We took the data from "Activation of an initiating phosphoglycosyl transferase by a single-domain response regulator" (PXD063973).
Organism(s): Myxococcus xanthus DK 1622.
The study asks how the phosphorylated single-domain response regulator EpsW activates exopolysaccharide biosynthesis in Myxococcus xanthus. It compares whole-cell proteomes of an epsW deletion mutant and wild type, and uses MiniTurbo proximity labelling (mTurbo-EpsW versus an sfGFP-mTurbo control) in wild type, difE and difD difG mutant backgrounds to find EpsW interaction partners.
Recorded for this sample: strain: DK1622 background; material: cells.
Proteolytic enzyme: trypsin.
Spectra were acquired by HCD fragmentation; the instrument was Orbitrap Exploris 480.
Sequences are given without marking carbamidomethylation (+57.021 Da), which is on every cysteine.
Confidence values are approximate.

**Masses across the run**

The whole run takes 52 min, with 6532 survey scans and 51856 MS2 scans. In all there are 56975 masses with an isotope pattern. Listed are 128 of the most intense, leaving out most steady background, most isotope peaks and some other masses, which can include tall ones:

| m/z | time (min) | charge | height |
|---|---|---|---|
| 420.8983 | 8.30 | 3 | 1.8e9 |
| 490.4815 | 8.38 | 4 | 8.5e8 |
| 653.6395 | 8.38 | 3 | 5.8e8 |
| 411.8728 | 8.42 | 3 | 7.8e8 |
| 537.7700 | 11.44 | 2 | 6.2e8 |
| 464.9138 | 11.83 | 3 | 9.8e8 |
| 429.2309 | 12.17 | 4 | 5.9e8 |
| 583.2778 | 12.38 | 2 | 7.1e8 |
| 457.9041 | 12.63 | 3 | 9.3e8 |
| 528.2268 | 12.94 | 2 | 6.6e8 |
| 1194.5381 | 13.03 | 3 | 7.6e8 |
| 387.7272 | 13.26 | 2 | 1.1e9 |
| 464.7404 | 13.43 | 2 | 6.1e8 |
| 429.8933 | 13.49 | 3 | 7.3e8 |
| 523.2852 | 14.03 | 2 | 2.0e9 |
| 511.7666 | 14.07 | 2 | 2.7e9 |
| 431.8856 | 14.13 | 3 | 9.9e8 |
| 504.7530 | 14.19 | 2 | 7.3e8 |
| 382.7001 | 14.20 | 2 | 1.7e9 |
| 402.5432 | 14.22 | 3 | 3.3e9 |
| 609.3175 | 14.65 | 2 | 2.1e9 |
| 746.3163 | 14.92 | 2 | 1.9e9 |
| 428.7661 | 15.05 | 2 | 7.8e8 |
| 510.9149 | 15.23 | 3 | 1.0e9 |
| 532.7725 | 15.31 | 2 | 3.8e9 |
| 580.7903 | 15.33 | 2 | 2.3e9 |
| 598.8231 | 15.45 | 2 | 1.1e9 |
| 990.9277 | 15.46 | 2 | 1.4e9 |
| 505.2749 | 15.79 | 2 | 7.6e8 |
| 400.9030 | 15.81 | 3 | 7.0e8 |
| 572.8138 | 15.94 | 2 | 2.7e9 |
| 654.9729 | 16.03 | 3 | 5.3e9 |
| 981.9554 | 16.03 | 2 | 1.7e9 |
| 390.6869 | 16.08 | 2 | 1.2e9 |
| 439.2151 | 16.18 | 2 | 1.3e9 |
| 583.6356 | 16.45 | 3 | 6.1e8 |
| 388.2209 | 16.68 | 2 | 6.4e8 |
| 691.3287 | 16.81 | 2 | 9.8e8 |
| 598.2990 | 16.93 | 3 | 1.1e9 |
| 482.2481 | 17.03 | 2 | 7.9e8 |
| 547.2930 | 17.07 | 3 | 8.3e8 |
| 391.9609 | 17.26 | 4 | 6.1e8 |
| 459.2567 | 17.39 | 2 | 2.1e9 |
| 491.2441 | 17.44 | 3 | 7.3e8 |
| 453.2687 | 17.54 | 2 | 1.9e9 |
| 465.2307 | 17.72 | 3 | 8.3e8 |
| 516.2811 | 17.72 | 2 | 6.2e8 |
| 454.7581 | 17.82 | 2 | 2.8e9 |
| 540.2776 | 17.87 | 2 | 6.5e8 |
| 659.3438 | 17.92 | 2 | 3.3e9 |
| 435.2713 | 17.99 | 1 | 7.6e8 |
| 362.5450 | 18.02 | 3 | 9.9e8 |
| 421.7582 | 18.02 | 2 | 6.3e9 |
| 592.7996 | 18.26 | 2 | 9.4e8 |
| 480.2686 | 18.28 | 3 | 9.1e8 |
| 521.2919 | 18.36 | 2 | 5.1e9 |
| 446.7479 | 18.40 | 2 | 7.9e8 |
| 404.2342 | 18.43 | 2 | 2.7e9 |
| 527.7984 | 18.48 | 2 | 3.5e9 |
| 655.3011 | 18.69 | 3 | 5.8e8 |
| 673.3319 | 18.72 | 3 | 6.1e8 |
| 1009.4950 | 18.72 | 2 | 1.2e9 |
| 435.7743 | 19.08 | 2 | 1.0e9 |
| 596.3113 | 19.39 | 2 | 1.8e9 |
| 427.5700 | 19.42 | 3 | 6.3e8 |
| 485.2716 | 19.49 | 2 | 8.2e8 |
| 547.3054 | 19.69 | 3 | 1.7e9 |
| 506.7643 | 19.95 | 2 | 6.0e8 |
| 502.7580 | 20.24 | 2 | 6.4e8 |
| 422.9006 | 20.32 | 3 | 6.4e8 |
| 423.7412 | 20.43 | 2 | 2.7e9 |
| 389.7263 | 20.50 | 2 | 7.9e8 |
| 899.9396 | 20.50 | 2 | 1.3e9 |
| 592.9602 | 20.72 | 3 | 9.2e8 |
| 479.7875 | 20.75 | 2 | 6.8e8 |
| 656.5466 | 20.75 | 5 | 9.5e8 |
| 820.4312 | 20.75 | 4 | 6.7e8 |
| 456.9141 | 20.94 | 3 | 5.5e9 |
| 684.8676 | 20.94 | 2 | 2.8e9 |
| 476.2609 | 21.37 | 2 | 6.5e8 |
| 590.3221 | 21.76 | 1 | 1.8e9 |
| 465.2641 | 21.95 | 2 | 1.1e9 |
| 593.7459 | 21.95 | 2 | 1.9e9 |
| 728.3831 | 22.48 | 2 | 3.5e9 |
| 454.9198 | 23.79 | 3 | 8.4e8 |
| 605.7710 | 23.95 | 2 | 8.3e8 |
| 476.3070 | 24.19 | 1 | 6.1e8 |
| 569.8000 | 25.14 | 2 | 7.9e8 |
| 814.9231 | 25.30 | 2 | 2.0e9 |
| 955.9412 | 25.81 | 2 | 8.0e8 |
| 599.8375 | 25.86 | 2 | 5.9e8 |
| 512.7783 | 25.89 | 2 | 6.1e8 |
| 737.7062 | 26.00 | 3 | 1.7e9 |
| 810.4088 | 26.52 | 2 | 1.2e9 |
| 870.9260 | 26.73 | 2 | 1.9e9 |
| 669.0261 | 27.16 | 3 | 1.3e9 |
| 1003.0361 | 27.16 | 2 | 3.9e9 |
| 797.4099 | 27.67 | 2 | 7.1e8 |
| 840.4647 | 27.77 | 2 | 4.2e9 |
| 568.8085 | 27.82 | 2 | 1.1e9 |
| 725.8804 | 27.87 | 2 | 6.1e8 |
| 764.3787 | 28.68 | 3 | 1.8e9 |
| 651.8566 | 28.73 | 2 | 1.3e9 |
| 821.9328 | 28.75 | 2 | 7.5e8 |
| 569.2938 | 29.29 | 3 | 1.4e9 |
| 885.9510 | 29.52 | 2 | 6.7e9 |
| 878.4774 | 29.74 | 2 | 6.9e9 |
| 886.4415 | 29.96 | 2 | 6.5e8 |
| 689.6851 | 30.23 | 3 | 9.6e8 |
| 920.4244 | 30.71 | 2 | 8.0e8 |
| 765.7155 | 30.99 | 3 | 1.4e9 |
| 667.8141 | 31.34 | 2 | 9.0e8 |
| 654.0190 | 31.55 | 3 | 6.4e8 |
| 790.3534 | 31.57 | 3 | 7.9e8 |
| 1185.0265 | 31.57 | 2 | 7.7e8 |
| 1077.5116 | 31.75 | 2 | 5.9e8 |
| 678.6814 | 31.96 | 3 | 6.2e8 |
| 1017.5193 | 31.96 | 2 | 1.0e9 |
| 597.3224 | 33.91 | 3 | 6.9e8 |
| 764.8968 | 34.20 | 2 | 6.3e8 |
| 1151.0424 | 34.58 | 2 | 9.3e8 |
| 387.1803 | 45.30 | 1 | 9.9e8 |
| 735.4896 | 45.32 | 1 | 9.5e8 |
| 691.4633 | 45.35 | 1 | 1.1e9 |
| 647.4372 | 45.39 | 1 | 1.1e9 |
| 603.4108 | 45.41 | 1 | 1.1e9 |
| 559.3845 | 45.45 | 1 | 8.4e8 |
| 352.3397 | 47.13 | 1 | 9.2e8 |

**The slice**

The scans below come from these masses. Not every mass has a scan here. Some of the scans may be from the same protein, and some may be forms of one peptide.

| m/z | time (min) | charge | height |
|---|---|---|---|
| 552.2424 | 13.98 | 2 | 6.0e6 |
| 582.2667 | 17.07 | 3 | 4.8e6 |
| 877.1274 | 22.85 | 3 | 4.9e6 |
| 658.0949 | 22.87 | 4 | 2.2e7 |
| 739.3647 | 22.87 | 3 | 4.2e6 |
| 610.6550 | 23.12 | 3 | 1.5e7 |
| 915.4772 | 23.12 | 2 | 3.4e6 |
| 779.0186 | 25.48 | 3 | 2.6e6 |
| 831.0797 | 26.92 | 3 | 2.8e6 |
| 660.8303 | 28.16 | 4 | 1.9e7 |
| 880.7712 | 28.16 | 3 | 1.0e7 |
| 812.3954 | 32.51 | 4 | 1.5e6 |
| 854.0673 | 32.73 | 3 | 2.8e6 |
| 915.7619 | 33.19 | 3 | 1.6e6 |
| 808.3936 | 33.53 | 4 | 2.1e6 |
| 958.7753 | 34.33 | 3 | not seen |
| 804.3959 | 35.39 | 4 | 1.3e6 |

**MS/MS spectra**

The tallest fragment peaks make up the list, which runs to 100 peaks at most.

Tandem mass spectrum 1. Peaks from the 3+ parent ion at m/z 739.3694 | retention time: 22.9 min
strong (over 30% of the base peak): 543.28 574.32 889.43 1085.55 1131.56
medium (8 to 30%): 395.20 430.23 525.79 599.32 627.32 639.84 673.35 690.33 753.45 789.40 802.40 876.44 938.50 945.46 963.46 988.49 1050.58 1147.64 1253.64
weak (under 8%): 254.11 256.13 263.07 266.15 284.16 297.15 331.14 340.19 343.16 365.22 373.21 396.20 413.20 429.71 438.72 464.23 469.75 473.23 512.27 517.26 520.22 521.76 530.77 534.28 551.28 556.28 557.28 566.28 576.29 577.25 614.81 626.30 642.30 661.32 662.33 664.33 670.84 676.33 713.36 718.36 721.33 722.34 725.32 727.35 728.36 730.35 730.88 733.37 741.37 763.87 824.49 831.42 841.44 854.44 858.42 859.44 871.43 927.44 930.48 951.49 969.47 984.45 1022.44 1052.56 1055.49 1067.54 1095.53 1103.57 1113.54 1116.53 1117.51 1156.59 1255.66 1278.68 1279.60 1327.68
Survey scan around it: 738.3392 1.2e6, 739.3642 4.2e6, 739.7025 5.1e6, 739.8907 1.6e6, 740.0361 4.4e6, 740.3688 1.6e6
Best candidate: KMEMGLVSSPAPVSEVGSGPEK
Estimated confidence: very high
Protein: PspA/IM30 family protein (MXAN_5703, Q1D0I2)
Annotation: [(1085.55, "y11"), (543.28, "y11(2+)"), (889.43, "y9"), (1131.56, "b11"), (963.46, "b9"), (673.35, "y7"), (690.33, "b6"), (988.49, "y10"), (789.40, "b7"), (627.32, "y13(2+)"), (1253.64, "y13"), (945.46, "b9-H2O"), (802.40, "y8"), (430.23, "y4"), (395.20, "b7(2+)"), (876.44, "b8"), (858.42, "b8-H2O"), (1156.59, "y12"), (614.81, "b12(2+)"), (429.71, "b8-H2O(2+)"), (517.26, "y5"), (473.23, "b9-H2O(2+)"), (521.76, "b10-H2O(2+)"), (534.28, "y11-H2O(2+)"), (284.16, "int PVS"), (413.20, "y4-NH3"), (256.13, "int SPA"), (1113.54, "b11-H2O"), (266.15, "int PAP"), (512.27, "int PVSEV"), (343.16, "int SSPA"), (1067.54, "y11-H2O"), (670.84, "y14(2+)"), (871.43, "y9-H2O"), (373.21, "y3"), (557.28, "b11-H2O(2+)"), (365.22, "int PAPV"), (664.33, "b13(2+)"), (662.33, "y14-NH3(2+)"), (566.28, "b11(2+)"), (733.37, "precursor-H2O(3+)"), (520.22, "b4"), (530.77, "b10(2+)"), (1327.68, "b13"), (577.25, "b5"), (438.72, "b8(2+)")]

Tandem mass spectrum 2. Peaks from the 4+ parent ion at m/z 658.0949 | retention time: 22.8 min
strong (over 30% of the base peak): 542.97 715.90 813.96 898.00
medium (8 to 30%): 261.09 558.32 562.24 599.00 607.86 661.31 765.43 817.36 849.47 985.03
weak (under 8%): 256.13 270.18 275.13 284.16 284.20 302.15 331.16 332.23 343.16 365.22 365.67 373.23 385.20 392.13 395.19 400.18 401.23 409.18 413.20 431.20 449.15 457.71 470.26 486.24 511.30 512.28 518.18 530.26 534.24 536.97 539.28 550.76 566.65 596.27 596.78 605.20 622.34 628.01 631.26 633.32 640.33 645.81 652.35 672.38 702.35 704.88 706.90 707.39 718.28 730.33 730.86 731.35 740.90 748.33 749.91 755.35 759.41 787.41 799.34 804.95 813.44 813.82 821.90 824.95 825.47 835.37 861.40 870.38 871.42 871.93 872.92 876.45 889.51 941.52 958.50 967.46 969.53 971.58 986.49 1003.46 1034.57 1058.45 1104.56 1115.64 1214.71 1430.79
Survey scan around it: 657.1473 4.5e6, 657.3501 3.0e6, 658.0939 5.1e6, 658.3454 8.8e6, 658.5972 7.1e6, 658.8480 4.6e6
Best candidate: MEMGLVSSPAPVSEVGSGPEK[+14.0157]TIGKK
Estimated confidence: low
Alternatives: MEMGLVSSPAPVSEVGSGPE[+14.0157]KTIGKK (very low); MEMGLVSSPAPVSEVGSGPEKTIGK[+14.0157]K (very low)
Same sequence; the site is what is uncertain.
Protein: PspA/IM30 family protein (MXAN_5703, Q1D0I2)
Annotation for the first candidate: [(813.96, "y16(2+)"), (542.97, "y16(3+)"), (715.90, "y14(2+)"), (898.00, "y18(2+)"), (599.00, "y18(3+)"), (562.24, "b5"), (765.43, "y15(2+)"), (261.09, "b2"), (849.47, "y17(2+)"), (985.03, "y20(2+)"), (817.36, "b8-H2O"), (661.31, "b6"), (607.86, "y12(2+)"), (558.32, "y11(2+)"), (941.52, "y19(2+)"), (1115.64, "y11"), (835.37, "b8"), (1003.46, "b10"), (730.33, "b7-H2O"), (672.38, "y13(2+)"), (302.15, "int MGL"), (804.95, "y16-H2O(2+)"), (534.24, "a5"), (256.13, "int SPA"), (332.23, "y3"), (431.20, "int EMGL"), (706.90, "y14-H2O(2+)"), (748.33, "b7"), (628.01, "y19(3+)"), (449.15, "b4"), (401.23, "int MGLV"), (971.58, "y9"), (284.16, "int PVS"), (566.65, "y17(3+)"), (392.13, "b3"), (270.18, "int GLV"), (1214.71, "y12"), (1430.79, "y14"), (1034.57, "y21(2+)"), (365.22, "int PAPV"), (343.16, "int SSPA"), (707.39, "y14-NH3(2+)")]

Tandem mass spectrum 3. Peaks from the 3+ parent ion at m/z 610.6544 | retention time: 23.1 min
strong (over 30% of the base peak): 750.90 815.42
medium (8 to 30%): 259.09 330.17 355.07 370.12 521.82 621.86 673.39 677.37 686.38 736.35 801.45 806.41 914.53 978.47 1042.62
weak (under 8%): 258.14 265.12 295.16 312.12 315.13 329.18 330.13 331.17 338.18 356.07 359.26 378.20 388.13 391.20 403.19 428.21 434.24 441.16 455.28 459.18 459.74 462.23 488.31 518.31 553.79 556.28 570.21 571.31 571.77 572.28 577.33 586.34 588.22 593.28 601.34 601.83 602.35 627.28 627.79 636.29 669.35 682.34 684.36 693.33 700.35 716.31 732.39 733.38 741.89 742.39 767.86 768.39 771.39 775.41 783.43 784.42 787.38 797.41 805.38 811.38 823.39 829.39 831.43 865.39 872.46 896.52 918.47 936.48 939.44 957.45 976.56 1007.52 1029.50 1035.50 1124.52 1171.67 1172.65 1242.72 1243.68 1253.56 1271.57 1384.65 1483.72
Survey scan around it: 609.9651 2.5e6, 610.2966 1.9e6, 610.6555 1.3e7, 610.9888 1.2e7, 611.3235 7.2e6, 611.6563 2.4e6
Best candidate: SIEEEAEKIQANELVK
Estimated confidence: very high
Protein: PspA/IM30 family protein (MXAN_5703, Q1D0I2)
Annotation: [(815.42, "y14(2+)"), (750.90, "y13(2+)"), (686.38, "y12(2+)"), (806.41, "y14-H2O(2+)"), (801.45, "y7"), (621.86, "y11(2+)"), (914.53, "y8"), (673.39, "y6"), (521.82, "y9(2+)"), (259.09, "int EE"), (677.37, "y12-H2O(2+)"), (1042.62, "y9"), (370.12, "int EEE-H2O"), (736.35, "b13(2+)"), (330.17, "b3"), (742.39, "y13-NH3(2+)"), (586.34, "y10(2+)"), (741.89, "y13-H2O(2+)"), (784.42, "y7-NH3"), (602.35, "y5"), (388.13, "int EEE"), (359.26, "y3"), (1171.67, "y10"), (329.18, "int AEK"), (459.18, "int EEEA"), (488.31, "y4"), (312.12, "int EEA-H2O"), (1029.50, "b9"), (315.13, "int ANE"), (330.13, "int EEA"), (577.33, "y10-H2O(2+)"), (258.14, "int EK"), (428.21, "int ANEL"), (896.52, "y8-H2O")]

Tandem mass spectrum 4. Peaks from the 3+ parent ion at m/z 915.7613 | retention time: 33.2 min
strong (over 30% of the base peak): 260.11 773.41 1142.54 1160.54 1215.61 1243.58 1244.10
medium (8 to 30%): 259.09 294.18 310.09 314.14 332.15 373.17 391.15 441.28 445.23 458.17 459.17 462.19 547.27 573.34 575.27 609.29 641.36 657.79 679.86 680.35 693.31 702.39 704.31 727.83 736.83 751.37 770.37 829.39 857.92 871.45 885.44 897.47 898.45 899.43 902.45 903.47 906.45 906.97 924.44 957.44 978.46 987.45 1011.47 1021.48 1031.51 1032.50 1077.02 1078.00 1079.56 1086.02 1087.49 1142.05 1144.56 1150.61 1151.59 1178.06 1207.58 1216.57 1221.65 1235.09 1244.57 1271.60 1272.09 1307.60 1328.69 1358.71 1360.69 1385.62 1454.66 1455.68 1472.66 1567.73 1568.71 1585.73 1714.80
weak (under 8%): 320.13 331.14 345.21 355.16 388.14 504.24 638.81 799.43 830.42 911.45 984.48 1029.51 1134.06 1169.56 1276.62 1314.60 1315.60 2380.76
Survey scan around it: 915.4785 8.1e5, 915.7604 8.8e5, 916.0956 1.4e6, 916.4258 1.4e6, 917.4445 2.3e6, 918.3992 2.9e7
Best candidate: MQMALESVDHTAASIEEEAEKIQAN
Estimated confidence: very high
Protein: PspA/IM30 family protein (MXAN_5703, Q1D0I2)
Annotation: [(260.11, "b2"), (773.41, "y7"), (1160.54, "y10"), (1142.54, "y21(2+)"), (1243.58, "y23(2+)"), (727.83, "b14-H2O(2+)"), (391.15, "b3"), (1031.51, "y9"), (702.39, "y6"), (573.34, "y5"), (902.45, "y8"), (1385.62, "b13"), (1235.09, "y23-NH3(2+)"), (1271.60, "b23(2+)"), (462.19, "b4"), (1360.69, "y12"), (1178.06, "y22(2+)"), (1454.66, "b14-H2O"), (1207.58, "b22(2+)"), (1472.66, "b14"), (736.83, "b14(2+)"), (332.15, "y3"), (829.39, "y23(3+)"), (459.17, "int EEEA"), (1021.48, "y19(2+)"), (1585.73, "b15"), (575.27, "b5"), (1307.60, "y24(2+)"), (1086.02, "y20(2+)"), (1568.71, "b15-NH3"), (1077.02, "y20-H2O(2+)"), (314.14, "y3-H2O"), (704.31, "b6"), (441.28, "int KIQA"), (693.31, "b13(2+)"), (1567.73, "b15-H2O"), (259.09, "int EE"), (1714.80, "b16"), (987.45, "b9-H2O"), (445.23, "y4"), (657.79, "b12(2+)"), (547.27, "a5"), (885.44, "y8-NH3"), (1315.60, "b12 iso1"), (1169.56, "y22-NH3(2+)"), (1314.60, "b12"), (331.14, "int QMA"), (1134.06, "y21-NH3(2+)"), (388.14, "int EEE")]

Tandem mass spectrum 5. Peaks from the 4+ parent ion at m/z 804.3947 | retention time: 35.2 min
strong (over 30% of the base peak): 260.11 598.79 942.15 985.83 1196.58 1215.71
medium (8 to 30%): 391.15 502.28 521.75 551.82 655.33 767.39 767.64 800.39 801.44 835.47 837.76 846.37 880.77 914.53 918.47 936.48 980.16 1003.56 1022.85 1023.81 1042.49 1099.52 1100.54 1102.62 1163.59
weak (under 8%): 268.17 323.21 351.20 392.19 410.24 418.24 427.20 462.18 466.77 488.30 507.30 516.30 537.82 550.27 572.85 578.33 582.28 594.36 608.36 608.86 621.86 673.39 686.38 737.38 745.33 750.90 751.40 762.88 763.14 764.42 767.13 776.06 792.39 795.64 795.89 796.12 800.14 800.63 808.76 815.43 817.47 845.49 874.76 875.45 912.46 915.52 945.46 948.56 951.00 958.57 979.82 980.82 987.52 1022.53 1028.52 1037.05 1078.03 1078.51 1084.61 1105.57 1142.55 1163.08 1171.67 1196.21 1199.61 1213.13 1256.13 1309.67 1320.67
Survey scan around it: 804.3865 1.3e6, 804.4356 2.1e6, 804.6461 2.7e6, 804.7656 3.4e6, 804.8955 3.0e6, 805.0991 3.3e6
Relative to scan 4, the neutral mass is about 469.29 Da heavier. The peaks in common include that scan's b2, b3 and b4. Shifted by that mass, divided by the ion's charge: scan 4's y3 to 801.44 (y7 here), y4 to 914.53 (y8 here), y6 to 1171.67 (y10 here), y19(2+) to 1256.13 (y23(2+) here), y20(2+) to 1320.67 (y24(2+) here).
Best candidate: MQMALESVDHTAASIEEEAEKIQANELVK
Estimated confidence: very high
Protein: PspA/IM30 family protein (MXAN_5703, Q1D0I2)
Annotation: [(985.83, "y27(3+)"), (260.11, "b2"), (942.15, "y26(3+)"), (918.47, "y25(3+)"), (880.77, "y24(3+)"), (391.15, "b3"), (914.53, "y8"), (837.76, "y23(3+)"), (800.39, "precursor-NH3(4+) iso1"), (801.44, "y7"), (1163.59, "y21(2+) iso1"), (1105.57, "y20(2+)"), (800.14, "precursor-NH3(4+)"), (1028.52, "y28(3+)"), (1037.05, "y19(2+)"), (462.18, "b4"), (800.63, "precursor-NH3(4+) iso2"), (751.40, "y13(2+) iso1"), (1163.08, "y21(2+)"), (621.86, "y11(2+)"), (673.39, "y6"), (1256.13, "y23(2+)"), (951.00, "y17(2+)"), (750.90, "y13(2+)"), (815.43, "y14(2+)"), (808.76, "y22(3+)"), (1171.67, "y10"), (737.38, "y20(3+)"), (1320.67, "y24(2+)"), (488.30, "y4"), (686.38, "y12(2+)")]
Apparently also in the isolation window: EKPAPVAAAPAVLPGPVTYFMER (3+), giving y5 745.33, b9 835.47, y7 945.46, b11 1003.56, y9 1099.52, b12 1102.62, y10 1196.58, b13 1215.71, y11 1309.67

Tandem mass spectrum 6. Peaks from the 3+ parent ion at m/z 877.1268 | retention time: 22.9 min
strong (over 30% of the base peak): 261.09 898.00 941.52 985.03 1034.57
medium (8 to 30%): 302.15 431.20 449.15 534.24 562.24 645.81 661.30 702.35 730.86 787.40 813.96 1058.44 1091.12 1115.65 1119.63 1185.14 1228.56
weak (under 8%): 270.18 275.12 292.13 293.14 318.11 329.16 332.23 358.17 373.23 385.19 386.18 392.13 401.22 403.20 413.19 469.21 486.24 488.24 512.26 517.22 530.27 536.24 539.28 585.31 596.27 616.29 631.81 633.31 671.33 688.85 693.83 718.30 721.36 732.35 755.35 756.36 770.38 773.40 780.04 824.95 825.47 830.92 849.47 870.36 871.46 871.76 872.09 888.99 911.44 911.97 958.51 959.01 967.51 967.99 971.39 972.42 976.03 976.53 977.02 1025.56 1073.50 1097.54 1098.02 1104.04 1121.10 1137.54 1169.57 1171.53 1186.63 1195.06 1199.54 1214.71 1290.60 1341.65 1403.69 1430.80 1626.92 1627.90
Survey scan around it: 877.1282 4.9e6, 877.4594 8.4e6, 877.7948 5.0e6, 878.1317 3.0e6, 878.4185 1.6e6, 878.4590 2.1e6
Best candidate: MEMGLVSSPAPVSEVGSGPEK[+14.0157]TIGKK
Estimated confidence: low
Alternatives: MEMGLVSSPAPVSEVGSGPE[+14.0157]KTIGKK (very low); MEMGLVSSPAPVSEVGSGPEKTIGK[+14.0157]K (very low)
Same sequence; the site is what is uncertain.
Protein: PspA/IM30 family protein (MXAN_5703, Q1D0I2)
Annotation for the first candidate: [(985.03, "y20(2+)"), (1034.57, "y21(2+)"), (898.00, "y18(2+)"), (261.09, "b2"), (941.52, "y19(2+)"), (1119.63, "y23(2+)"), (562.24, "b5"), (813.96, "y16(2+)"), (302.15, "int MGL"), (534.24, "a5"), (661.30, "b6"), (449.15, "b4"), (1185.14, "y24(2+)"), (431.20, "int EMGL"), (1091.12, "y22(2+)"), (1115.65, "y11"), (633.31, "a6"), (392.13, "b3"), (1626.92, "y16"), (976.53, "y20-NH3(2+)"), (1169.57, "b24-NH3(2+)"), (401.22, "int MGLV"), (332.23, "y3"), (318.11, "int EMG"), (871.46, "precursor-NH3(3+)"), (1025.56, "y21-H2O(2+)"), (1214.71, "y12"), (976.03, "y20-H2O(2+)"), (849.47, "y17(2+)"), (270.18, "int GLV")]

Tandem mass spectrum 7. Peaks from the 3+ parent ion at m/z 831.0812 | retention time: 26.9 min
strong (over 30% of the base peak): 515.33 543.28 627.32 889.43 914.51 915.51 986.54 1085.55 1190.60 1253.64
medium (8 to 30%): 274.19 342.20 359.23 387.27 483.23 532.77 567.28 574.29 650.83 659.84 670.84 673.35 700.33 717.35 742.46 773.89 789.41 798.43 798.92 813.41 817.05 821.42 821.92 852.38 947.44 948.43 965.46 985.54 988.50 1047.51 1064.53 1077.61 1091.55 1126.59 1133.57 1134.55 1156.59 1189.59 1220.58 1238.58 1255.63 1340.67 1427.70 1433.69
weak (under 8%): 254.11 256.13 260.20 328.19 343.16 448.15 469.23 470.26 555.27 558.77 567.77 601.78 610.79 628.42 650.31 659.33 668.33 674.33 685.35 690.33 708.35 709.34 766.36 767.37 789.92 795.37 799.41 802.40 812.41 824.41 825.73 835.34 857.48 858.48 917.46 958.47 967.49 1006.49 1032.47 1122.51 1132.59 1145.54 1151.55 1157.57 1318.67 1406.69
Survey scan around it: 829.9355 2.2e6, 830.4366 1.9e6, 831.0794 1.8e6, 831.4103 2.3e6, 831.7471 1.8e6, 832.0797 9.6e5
Compared with scan 1, this peptide measures about 275.14 Da heavier. Recurring here: that scan's y9, y10, y11, y11(2+), y12, y13, y13(2+) and y14(2+). Shifted by that mass, divided by the ion's charge: scan 1's b5 to 852.38 (b7 here), b6 to 965.46 (b8 here), b7 to 1064.53 (b9 here), b7(2+) to 532.77 (b9(2+) here), b8 to 1151.55 (b10 here).
Best candidate: QFKMEMGLVSSPAPVSEVGSGPEK
Estimated confidence: very high
Protein: PspA/IM30 family protein (MXAN_5703, Q1D0I2)
Annotation: [(1085.55, "y11"), (1253.64, "y13"), (543.28, "y11(2+)"), (889.43, "y9"), (627.32, "y13(2+)"), (483.23, "b8(2+)"), (965.46, "b8"), (1427.70, "y15"), (948.43, "b8-NH3"), (567.28, "b10-H2O(2+)"), (574.29, "y6"), (1156.59, "y12"), (1220.58, "b11-H2O"), (670.84, "y14(2+)"), (1340.67, "y14"), (1064.53, "b9"), (988.50, "y10"), (1238.58, "b11"), (673.35, "y7"), (852.38, "b7"), (1047.51, "b9-NH3"), (532.77, "b9(2+)"), (947.44, "b8-H2O"), (567.77, "b10-NH3(2+)"), (610.79, "b11-H2O(2+)"), (1406.69, "b13"), (659.33, "b12-H2O(2+)"), (343.16, "int SSPA"), (802.40, "y8"), (256.13, "int SPA"), (668.33, "b12(2+)"), (1151.55, "b10"), (835.34, "b7-NH3")]
Apparently also in the isolation window: LLDQGM[+15.9949]AGDNIGALVR (2+), giving y2 274.19, b3 342.20, y3 387.27, b4 470.26, y5 515.33, y6 628.42, y7 742.46, y8 857.48, y9 914.51, y10 985.54, y11 1132.59

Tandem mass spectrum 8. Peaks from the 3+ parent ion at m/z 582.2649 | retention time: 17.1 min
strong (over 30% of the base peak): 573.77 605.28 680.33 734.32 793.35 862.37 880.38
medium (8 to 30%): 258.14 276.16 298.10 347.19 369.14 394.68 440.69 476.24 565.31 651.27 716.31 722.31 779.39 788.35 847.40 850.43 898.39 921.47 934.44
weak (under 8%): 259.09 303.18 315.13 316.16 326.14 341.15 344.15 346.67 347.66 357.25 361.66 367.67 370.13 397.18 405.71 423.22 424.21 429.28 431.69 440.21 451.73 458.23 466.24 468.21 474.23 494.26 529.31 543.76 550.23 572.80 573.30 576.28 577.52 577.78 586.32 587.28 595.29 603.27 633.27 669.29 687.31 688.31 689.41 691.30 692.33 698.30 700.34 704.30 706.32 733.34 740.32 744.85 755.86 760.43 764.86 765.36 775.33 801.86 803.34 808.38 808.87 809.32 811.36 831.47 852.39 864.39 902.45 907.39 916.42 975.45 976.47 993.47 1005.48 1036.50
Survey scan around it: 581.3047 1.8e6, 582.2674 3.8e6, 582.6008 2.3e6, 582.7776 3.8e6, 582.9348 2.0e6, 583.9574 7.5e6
Best candidate: ESVDHTAASIEEEAEK
Estimated confidence: very high
Protein: PspA/IM30 family protein (MXAN_5703, Q1D0I2)
Annotation: [(734.32, "y6"), (605.28, "y5"), (880.38, "b9-H2O"), (793.35, "b8-H2O"), (716.31, "y6-H2O"), (722.31, "b7-H2O"), (847.40, "y7"), (934.44, "y8"), (476.24, "y4"), (651.27, "b6-H2O"), (347.19, "y3"), (276.16, "y2"), (898.39, "b9"), (258.14, "y2-H2O"), (440.69, "b9-H2O(2+)"), (811.36, "b8"), (1005.48, "y9"), (550.23, "b5-H2O"), (424.21, "y7(2+)"), (808.38, "y15(2+)"), (765.36, "y14(2+) iso1"), (993.47, "b10-H2O"), (587.28, "y5-H2O"), (458.23, "y4-H2O"), (326.14, "b6-H2O(2+)"), (397.18, "b8-H2O(2+)"), (740.32, "b7"), (361.66, "b7-H2O(2+)"), (367.67, "y6(2+)"), (764.86, "y14(2+)"), (755.86, "y14-H2O(2+)"), (259.09, "int EE"), (916.42, "y8-H2O"), (669.29, "b6"), (706.32, "y13-H2O(2+)")]

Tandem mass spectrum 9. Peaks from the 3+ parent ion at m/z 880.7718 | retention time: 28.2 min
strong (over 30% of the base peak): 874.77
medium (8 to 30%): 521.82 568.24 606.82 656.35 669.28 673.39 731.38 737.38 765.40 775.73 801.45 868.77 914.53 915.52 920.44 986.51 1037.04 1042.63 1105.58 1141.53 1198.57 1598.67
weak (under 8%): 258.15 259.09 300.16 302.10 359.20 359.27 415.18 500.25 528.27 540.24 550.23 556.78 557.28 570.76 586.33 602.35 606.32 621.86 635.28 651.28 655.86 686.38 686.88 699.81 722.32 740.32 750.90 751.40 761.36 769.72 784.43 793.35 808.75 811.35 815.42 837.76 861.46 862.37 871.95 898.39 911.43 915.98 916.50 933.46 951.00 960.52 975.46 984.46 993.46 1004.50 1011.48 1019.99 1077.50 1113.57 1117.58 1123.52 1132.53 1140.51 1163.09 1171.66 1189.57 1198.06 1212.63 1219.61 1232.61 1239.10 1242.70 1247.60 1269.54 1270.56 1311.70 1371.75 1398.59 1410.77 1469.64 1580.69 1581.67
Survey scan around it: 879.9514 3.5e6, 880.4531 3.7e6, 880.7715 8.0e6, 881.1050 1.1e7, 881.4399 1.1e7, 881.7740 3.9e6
Against scan 5, this peptide measures about 574.26 Da lighter. The peaks in common include that scan's y13(2+), y14(2+), y17(2+), y19(2+), y20(2+), y21(2+), y22(3+) and y23(3+).
Best candidate: ESVDHTAASIEEEAEKIQANELVK
Estimated confidence: very high
Protein: PspA/IM30 family protein (MXAN_5703, Q1D0I2)
Annotation: [(874.77, "precursor-H2O(3+)"), (914.53, "y8"), (1037.04, "y19(2+)"), (801.45, "y7"), (986.51, "y18(2+)"), (1141.53, "b21(2+)"), (521.82, "y9(2+)"), (1042.63, "y9"), (568.24, "b5"), (1598.67, "b15"), (656.35, "y6-NH3"), (775.73, "y21(3+)"), (669.28, "b6"), (673.39, "y6"), (1198.57, "b22(2+) iso1"), (1105.58, "y20(2+)"), (920.44, "b17(2+)"), (1171.66, "y10"), (1212.63, "y22(2+)"), (621.86, "y11(2+)"), (993.46, "b10-H2O"), (951.00, "y17(2+)"), (811.35, "b8"), (1398.59, "b13"), (1140.51, "b11"), (808.75, "y22(3+)"), (359.27, "y3"), (686.38, "y12(2+)"), (1163.09, "y21(2+)"), (984.46, "b18(2+)"), (699.81, "b13(2+)"), (1011.48, "b10"), (898.39, "b9"), (1242.70, "y11"), (740.32, "b7"), (1469.64, "b14"), (651.28, "b6-H2O"), (550.23, "b5-H2O"), (1198.06, "b22(2+)"), (1269.54, "b12"), (635.28, "b12(2+)"), (784.43, "y7-NH3"), (793.35, "b8-H2O"), (602.35, "y5"), (911.43, "b17-H2O(2+)"), (1247.60, "b23(2+)"), (259.09, "int EE"), (837.76, "y23(3+)"), (815.42, "y14(2+)"), (750.90, "y13(2+)"), (1189.57, "b22-NH3(2+)"), (1580.69, "b15-H2O"), (570.76, "b11(2+)"), (722.32, "b7-H2O"), (1019.99, "b19(2+)"), (975.46, "b18-H2O(2+)"), (871.95, "y15(2+)"), (258.15, "int EK"), (1239.10, "b23-NH3(2+)"), (1371.75, "y12"), (586.33, "y10(2+)"), (1132.53, "b21-H2O(2+)")]

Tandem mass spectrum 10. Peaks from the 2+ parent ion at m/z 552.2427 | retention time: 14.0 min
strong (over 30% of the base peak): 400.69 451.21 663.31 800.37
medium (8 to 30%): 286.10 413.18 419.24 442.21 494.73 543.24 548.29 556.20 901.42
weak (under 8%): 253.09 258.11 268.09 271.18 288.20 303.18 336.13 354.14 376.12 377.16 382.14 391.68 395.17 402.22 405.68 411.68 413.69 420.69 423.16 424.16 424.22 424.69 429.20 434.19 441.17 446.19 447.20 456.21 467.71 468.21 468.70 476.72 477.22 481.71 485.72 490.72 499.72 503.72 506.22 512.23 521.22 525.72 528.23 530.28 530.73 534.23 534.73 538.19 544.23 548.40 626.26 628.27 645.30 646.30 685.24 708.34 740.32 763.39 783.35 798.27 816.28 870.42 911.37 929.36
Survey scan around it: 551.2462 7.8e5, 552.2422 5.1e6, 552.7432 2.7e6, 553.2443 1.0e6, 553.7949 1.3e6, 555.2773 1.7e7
Best candidate: DSTHDEMLR
Estimated confidence: very high
Protein: PspA/IM30 family protein (MXAN_5703, Q1D0I2)
Annotation: [(400.69, "y6(2+)"), (663.31, "y5"), (451.21, "y7(2+)"), (800.37, "y6"), (548.29, "y4"), (543.24, "precursor-H2O(2+)"), (494.73, "y8(2+)"), (442.21, "y7-H2O(2+)"), (901.42, "y7"), (419.24, "y3"), (286.10, "b3-H2O"), (556.20, "b5"), (413.18, "a4"), (816.28, "b7"), (685.24, "b6"), (441.17, "b4"), (253.09, "int HD"), (423.16, "b4-H2O"), (485.72, "y8-H2O(2+)"), (288.20, "y2"), (271.18, "y2-NH3"), (530.28, "y4-H2O"), (783.35, "y6-NH3"), (354.14, "int THD"), (391.68, "y6-H2O(2+)"), (645.30, "y5-H2O"), (336.13, "int THD-H2O"), (538.19, "b5-H2O"), (798.27, "b7-H2O"), (376.12, "int DEM"), (382.14, "int HDE"), (402.22, "y3-NH3")]

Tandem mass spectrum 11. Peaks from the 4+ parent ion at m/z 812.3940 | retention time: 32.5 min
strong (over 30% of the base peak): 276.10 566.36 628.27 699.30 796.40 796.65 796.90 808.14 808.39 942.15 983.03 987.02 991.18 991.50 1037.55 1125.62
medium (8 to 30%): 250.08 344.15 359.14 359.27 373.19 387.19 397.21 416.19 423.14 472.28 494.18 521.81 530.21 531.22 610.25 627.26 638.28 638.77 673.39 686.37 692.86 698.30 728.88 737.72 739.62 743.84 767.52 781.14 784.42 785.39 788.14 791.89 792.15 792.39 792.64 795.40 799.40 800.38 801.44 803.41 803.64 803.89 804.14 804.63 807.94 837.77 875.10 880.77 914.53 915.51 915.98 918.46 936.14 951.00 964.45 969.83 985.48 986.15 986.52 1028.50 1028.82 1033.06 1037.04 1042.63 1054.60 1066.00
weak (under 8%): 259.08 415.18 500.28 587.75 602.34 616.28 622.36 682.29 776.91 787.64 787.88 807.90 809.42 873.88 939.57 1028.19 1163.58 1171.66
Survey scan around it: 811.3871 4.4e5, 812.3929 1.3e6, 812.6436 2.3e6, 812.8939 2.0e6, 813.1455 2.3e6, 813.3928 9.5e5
Relative to scan 5, the neutral mass is about 32.00 Da heavier. The peaks in common include scan 5's y10, y12(2+), y17(2+), y19(2+), y23(3+), y24(3+), y25(3+) and y26(3+). Shifted by that mass: that scan's b3 to 423.14, b4 to 494.18.
Best candidate: M[+15.9949]QM[+15.9949]ALESVDHTAASIEEEAEKIQANELVK
Estimated confidence: very high
Protein: PspA/IM30 family protein (MXAN_5703, Q1D0I2)
Annotation: [(796.65, "precursor-CH4SO(4+) iso1"), (796.90, "precursor-CH4SO(4+) iso2"), (808.39, "precursor-NH3(4+) iso1"), (808.14, "precursor-NH3(4+)"), (942.15, "y26(3+)"), (796.40, "precursor-CH4SO(4+)"), (276.10, "b2"), (987.02, "y18(2+) iso1"), (1037.55, "y19(2+) iso1"), (914.53, "y8"), (918.46, "y25(3+)"), (880.77, "y24(3+)"), (1037.04, "y19(2+)"), (951.00, "y17(2+)"), (986.52, "y18(2+)"), (801.44, "y7"), (837.77, "y23(3+)"), (423.14, "b3"), (494.18, "b4"), (673.39, "y6"), (1042.63, "y9"), (521.81, "y9(2+)"), (359.27, "y3"), (686.37, "y12(2+)"), (638.28, "b11(2+)"), (359.14, "b3-CH4SO"), (784.42, "y7-NH3"), (807.90, "precursor-H2O(4+)"), (873.88, "b16(2+)"), (587.75, "b10(2+)"), (1171.66, "y10"), (259.08, "b2-NH3"), (602.34, "y5")]
Apparently also in the isolation window: LSDAIADGDPIVAVIR (2+), giving b4 387.19, y7 767.52, y10 1054.60, y11 1125.62

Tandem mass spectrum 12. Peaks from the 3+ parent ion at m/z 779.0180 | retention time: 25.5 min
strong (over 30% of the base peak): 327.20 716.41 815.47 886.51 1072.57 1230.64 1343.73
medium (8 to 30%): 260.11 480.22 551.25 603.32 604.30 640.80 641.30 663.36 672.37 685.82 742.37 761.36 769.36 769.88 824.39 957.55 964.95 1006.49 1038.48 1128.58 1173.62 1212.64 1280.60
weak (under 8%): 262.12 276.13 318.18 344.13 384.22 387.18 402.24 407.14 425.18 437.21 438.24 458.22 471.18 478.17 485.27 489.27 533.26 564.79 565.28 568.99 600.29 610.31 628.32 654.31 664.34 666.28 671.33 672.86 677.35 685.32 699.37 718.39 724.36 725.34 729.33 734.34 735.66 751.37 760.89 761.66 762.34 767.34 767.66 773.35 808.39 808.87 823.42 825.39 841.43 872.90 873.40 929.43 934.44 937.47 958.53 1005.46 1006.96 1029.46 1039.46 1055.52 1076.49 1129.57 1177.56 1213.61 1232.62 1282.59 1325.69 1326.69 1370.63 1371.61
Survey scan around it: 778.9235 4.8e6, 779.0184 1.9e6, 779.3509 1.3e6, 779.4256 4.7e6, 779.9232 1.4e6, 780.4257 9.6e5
Relative to scan 8, this peptide measures about 590.26 Da heavier. The peaks in common include scan 8's y8, y9 and y15(2+).
Best candidate: MQM[+15.9949]ALESVDHTAASIEEEAEK
Estimated confidence: high
Protein: PspA/IM30 family protein (MXAN_5703, Q1D0I2)
Annotation: [(1038.48, "y19(2+)"), (260.11, "b2"), (964.95, "y18(2+)"), (929.43, "y17(2+)"), (934.44, "y8"), (1076.49, "y10"), (1177.56, "y11"), (873.40, "y16(2+) iso1"), (458.22, "y4-H2O"), (1005.46, "y9"), (808.39, "y15(2+)"), (773.35, "precursor-NH3(3+)"), (478.17, "b4"), (1029.46, "y19-H2O(2+)"), (407.14, "b3"), (872.90, "y16(2+)")]
Apparently also in the isolation window: NVLGTDAAVLNSGGIR (2+), giving b3 327.20, b4 384.22, b5 485.27, b6 600.29, y7 716.41, b8 742.37, y8 815.47, y9 886.51, y11 1072.57, y12 1173.62, y13 1230.64, y14 1343.73

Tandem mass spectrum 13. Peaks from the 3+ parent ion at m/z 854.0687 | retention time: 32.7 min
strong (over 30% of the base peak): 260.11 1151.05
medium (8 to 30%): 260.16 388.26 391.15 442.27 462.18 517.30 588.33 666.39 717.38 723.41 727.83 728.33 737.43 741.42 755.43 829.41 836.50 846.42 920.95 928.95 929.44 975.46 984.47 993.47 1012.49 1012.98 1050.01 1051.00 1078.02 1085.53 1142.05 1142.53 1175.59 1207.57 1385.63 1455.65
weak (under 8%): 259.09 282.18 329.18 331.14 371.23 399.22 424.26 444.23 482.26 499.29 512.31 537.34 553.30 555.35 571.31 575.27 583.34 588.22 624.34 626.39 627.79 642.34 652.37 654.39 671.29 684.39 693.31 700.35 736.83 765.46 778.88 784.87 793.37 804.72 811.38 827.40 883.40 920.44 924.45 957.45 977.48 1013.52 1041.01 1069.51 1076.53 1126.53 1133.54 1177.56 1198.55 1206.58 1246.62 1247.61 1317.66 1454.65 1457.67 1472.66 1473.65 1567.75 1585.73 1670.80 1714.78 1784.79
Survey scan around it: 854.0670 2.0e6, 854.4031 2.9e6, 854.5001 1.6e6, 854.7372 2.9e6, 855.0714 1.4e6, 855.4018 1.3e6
Relative to scan 4, this peptide measures about 185.08 Da lighter. Recurring here: that scan's b5, b13, b13(2+), b14, b14(2+), b15, b16 and b22(2+). Moved by the same mass: that scan's y4 to 260.16 (y2 here), y5 to 388.26 (y3 here), y6 to 517.30 (y4 here), y7 to 588.33 (y5 here), y8 to 717.38 (y6 here).
Best candidate: MQMALESVDHTAASIEEEAEKIQ
Estimated confidence: very high
Protein: PspA/IM30 family protein (MXAN_5703, Q1D0I2)
Annotation: [(260.11, "b2"), (1151.05, "y21(2+)"), (975.46, "y8"), (1085.53, "y20(2+)"), (391.15, "b3"), (588.33, "y5"), (993.47, "y18(2+)"), (1050.01, "y19(2+)"), (846.42, "y7"), (388.26, "y3"), (717.38, "y6"), (1207.57, "b22(2+)"), (260.16, "y2"), (1142.05, "y21-H2O(2+)"), (462.18, "b4"), (1142.53, "b21-NH3(2+)"), (517.30, "y4"), (728.33, "b14-NH3(2+)"), (984.47, "y18-H2O(2+)"), (928.95, "y17(2+)"), (1175.59, "y10"), (1385.63, "b13"), (829.41, "y7-NH3"), (920.95, "y17-NH3(2+) iso1"), (727.83, "b14-H2O(2+)"), (1455.65, "b14-H2O iso1"), (442.27, "int AEKI"), (1454.65, "b14-H2O"), (920.44, "y17-NH3(2+)"), (1472.66, "b14"), (957.45, "y8-H2O"), (571.31, "y5-NH3"), (1317.66, "y12"), (1246.62, "y11"), (371.23, "y3-NH3"), (700.35, "y6-NH3"), (499.29, "y4-H2O"), (736.83, "b14(2+)"), (1714.78, "b16"), (575.27, "b5"), (693.31, "b13(2+)"), (793.37, "b15(2+)"), (784.87, "b15-NH3(2+)"), (1041.01, "y19-H2O(2+)"), (329.18, "int AEK"), (1198.55, "b22-H2O(2+)"), (1076.53, "y20-H2O(2+)"), (1585.73, "b15"), (331.14, "int QMA"), (259.09, "int EE"), (444.23, "int QMAL"), (1206.58, "y22-NH3(2+)"), (1670.80, "y15")]

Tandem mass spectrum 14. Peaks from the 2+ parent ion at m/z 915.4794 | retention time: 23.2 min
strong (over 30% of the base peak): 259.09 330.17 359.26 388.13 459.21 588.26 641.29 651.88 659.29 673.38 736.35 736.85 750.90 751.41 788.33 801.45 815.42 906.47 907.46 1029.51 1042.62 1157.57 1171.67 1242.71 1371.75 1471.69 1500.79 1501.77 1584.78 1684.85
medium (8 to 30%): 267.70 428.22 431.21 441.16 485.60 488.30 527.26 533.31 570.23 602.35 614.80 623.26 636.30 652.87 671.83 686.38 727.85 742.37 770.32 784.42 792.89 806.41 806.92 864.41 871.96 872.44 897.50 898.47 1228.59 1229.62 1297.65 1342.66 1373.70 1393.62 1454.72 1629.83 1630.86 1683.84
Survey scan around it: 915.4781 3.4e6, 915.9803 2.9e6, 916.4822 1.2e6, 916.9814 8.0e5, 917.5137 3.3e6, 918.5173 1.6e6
The same neutral mass as scan 3, in a different charge state and at about the same time. The peaks in common include scan 3's y5, y6, y7, y9, y10, y12(2+), y13(2+) and y14(2+).
Best candidate: SIEEEAEKIQANELVK
Estimated confidence: very high
Protein: PspA/IM30 family protein (MXAN_5703, Q1D0I2)
Annotation: [(1042.62, "y9"), (801.45, "y7"), (815.42, "y14(2+)"), (1242.71, "y11"), (1029.51, "b9"), (736.85, "b13(2+) iso1"), (736.35, "b13(2+)"), (673.38, "y6"), (1171.67, "y10"), (906.47, "precursor-H2O(2+)"), (588.26, "b5"), (788.33, "b7"), (659.29, "b6"), (750.90, "y13(2+)"), (1157.57, "b10"), (359.26, "y3"), (1471.69, "b13"), (1584.78, "b14"), (641.29, "b6-H2O"), (388.13, "int EEE"), (459.21, "b4"), (259.09, "int EE"), (330.17, "b3"), (1684.85, "b15 iso1"), (1371.75, "y12"), (1500.79, "y13"), (1629.83, "y14"), (686.38, "y12(2+)"), (1228.59, "b11"), (792.89, "b14(2+)"), (602.35, "y5"), (1683.84, "b15"), (806.41, "y14-H2O(2+)"), (570.23, "b5-H2O"), (784.42, "y7-NH3"), (671.83, "b12(2+)"), (1342.66, "b12"), (727.85, "b13-NH3(2+)"), (488.30, "y4"), (770.32, "b7-H2O"), (897.50, "y8-NH3"), (614.80, "b11(2+)"), (871.96, "y15(2+)"), (428.22, "int ANEL"), (431.21, "a4")]

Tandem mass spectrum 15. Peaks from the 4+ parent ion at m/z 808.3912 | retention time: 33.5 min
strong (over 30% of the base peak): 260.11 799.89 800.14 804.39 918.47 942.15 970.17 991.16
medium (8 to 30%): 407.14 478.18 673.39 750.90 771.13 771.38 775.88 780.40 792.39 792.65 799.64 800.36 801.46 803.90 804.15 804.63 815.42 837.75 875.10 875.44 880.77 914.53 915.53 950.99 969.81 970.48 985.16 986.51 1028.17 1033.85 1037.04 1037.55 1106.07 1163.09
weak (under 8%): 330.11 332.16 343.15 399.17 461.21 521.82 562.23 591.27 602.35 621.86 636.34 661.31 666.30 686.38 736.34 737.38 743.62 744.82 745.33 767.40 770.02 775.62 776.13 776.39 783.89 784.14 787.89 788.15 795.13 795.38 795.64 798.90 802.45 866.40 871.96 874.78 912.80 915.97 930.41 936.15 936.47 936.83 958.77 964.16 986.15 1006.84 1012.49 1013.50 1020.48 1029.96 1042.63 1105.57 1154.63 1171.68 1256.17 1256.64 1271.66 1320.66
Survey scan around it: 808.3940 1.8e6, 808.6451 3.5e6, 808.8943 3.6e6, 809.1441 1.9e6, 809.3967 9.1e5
Compared with scan 11, this peptide measures about 16.01 Da lighter. Shared peaks include that scan's y12(2+), y17(2+), y18(2+), y19(2+), y23(3+), y24(3+), y25(3+) and y26(3+).
Best candidate: MQM[+15.9949]ALESVDHTAASIEEEAEKIQANELVK
Estimated confidence: very high
Protein: PspA/IM30 family protein (MXAN_5703, Q1D0I2)
Annotation: [(991.16, "y27(3+)"), (260.11, "b2"), (942.15, "y26(3+)"), (804.39, "precursor-NH3(4+) iso1"), (918.47, "y25(3+)"), (804.15, "precursor-NH3(4+)"), (880.77, "y24(3+)"), (792.65, "precursor-CH4SO(4+) iso1"), (914.53, "y8"), (986.51, "y18(2+)"), (801.46, "y7"), (407.14, "b3"), (837.75, "y23(3+)"), (950.99, "y17(2+)"), (1037.04, "y19(2+)"), (478.18, "b4"), (750.90, "y13(2+)"), (792.39, "precursor-CH4SO(4+)"), (803.90, "precursor-H2O(4+)"), (673.39, "y6"), (815.42, "y14(2+)"), (1106.07, "y20(2+) iso1"), (1163.09, "y21(2+)"), (1033.85, "y28(3+)"), (521.82, "y9(2+)"), (737.38, "y20(3+)"), (1042.63, "y9"), (332.16, "int M[+15.9949]AL"), (1171.68, "y10"), (591.27, "b5"), (1154.63, "y10-NH3"), (1105.57, "y20(2+)"), (1320.66, "y24(2+)"), (686.38, "y12(2+)"), (621.86, "y11(2+)"), (743.62, "y27(4+)"), (461.21, "int M[+15.9949]ALE"), (602.35, "y5"), (930.41, "b17(2+)"), (871.96, "y15(2+)"), (745.33, "b14(2+) iso1"), (744.82, "b14(2+)"), (343.15, "b3-CH4SO")]

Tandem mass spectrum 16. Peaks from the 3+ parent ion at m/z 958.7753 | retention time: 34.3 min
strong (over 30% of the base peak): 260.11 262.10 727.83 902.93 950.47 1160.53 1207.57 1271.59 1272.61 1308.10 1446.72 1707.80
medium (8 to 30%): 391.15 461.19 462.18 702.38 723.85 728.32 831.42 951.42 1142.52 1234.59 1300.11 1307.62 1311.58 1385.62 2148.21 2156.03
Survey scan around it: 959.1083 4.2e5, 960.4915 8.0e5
Against scan 4, the neutral mass is about 129.04 Da heavier. Shared peaks include that scan's b2, b3, b4, b13, b22(2+) and b23(2+). Shifted by that mass, divided by the ion's charge: scan 4's y3 to 461.19 (y4 here), y5 to 702.38 (y6 here), y6 to 831.42 (y7 here), y9 to 1160.53 (y10 here), y23(2+) to 1308.10 (y24(2+) here).
Best candidate: MQMALESVDHTAASIEEEAEKIQANE
Estimated confidence: high
Protein: PspA/IM30 family protein (MXAN_5703, Q1D0I2)
Annotation: [(260.11, "b2"), (262.10, "y2"), (1207.57, "b22(2+)"), (727.83, "b14-H2O(2+)"), (1271.59, "b23(2+)"), (1308.10, "y24(2+)"), (1160.53, "y10"), (1385.62, "b13"), (391.15, "b3"), (461.19, "y4"), (1142.52, "y10-H2O"), (702.38, "y6"), (462.18, "b4"), (831.42, "y7"), (728.32, "b14-NH3(2+)")]

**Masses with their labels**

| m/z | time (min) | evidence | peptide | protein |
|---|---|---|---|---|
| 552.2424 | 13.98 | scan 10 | DSTHDEMLR | PspA/IM30 family protein (Q1D0I2) |
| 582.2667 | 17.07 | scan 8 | ESVDHTAASIEEEAEK | PspA/IM30 family protein (Q1D0I2) |
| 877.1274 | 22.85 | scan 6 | MEMGLVSSPAPVSEVGSGPEK[+14.0157]TIGKK (site uncertain) | PspA/IM30 family protein (Q1D0I2) |
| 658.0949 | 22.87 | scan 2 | MEMGLVSSPAPVSEVGSGPEK[+14.0157]TIGKK (site uncertain) | PspA/IM30 family protein (Q1D0I2) |
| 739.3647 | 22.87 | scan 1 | KMEMGLVSSPAPVSEVGSGPEK | PspA/IM30 family protein (Q1D0I2) |
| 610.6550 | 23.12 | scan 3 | SIEEEAEKIQANELVK | PspA/IM30 family protein (Q1D0I2) |
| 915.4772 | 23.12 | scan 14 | SIEEEAEKIQANELVK | PspA/IM30 family protein (Q1D0I2) |
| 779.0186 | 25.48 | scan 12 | MQM[+15.9949]ALESVDHTAASIEEEAEK | PspA/IM30 family protein (Q1D0I2) |
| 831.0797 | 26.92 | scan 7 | QFKMEMGLVSSPAPVSEVGSGPEK | PspA/IM30 family protein (Q1D0I2) |
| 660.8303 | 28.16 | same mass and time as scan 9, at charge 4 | ESVDHTAASIEEEAEKIQANELVK | PspA/IM30 family protein (Q1D0I2) |
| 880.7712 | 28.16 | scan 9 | ESVDHTAASIEEEAEKIQANELVK | PspA/IM30 family protein (Q1D0I2) |
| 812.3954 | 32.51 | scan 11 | M[+15.9949]QM[+15.9949]ALESVDHTAASIEEEAEKIQANELVK | PspA/IM30 family protein (Q1D0I2) |
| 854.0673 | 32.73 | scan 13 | MQMALESVDHTAASIEEEAEKIQ | PspA/IM30 family protein (Q1D0I2) |
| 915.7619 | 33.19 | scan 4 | MQMALESVDHTAASIEEEAEKIQAN | PspA/IM30 family protein (Q1D0I2) |
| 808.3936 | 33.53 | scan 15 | MQM[+15.9949]ALESVDHTAASIEEEAEKIQANELVK | PspA/IM30 family protein (Q1D0I2) |
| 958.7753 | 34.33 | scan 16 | MQMALESVDHTAASIEEEAEKIQANE | PspA/IM30 family protein (Q1D0I2) |
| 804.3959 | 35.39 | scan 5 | MQMALESVDHTAASIEEEAEKIQANELVK | PspA/IM30 family protein (Q1D0I2) |

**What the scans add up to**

- Scans 1, 2, 3, 4, 5, 6, 7, 8, 9, 10, 11, 12, 13, 14, 15 and 16: 12 peptides of PspA/IM30 family protein (MXAN_5703, Q1D0I2). These scans cover residues 163-171 and 184-241 of its 245 residues.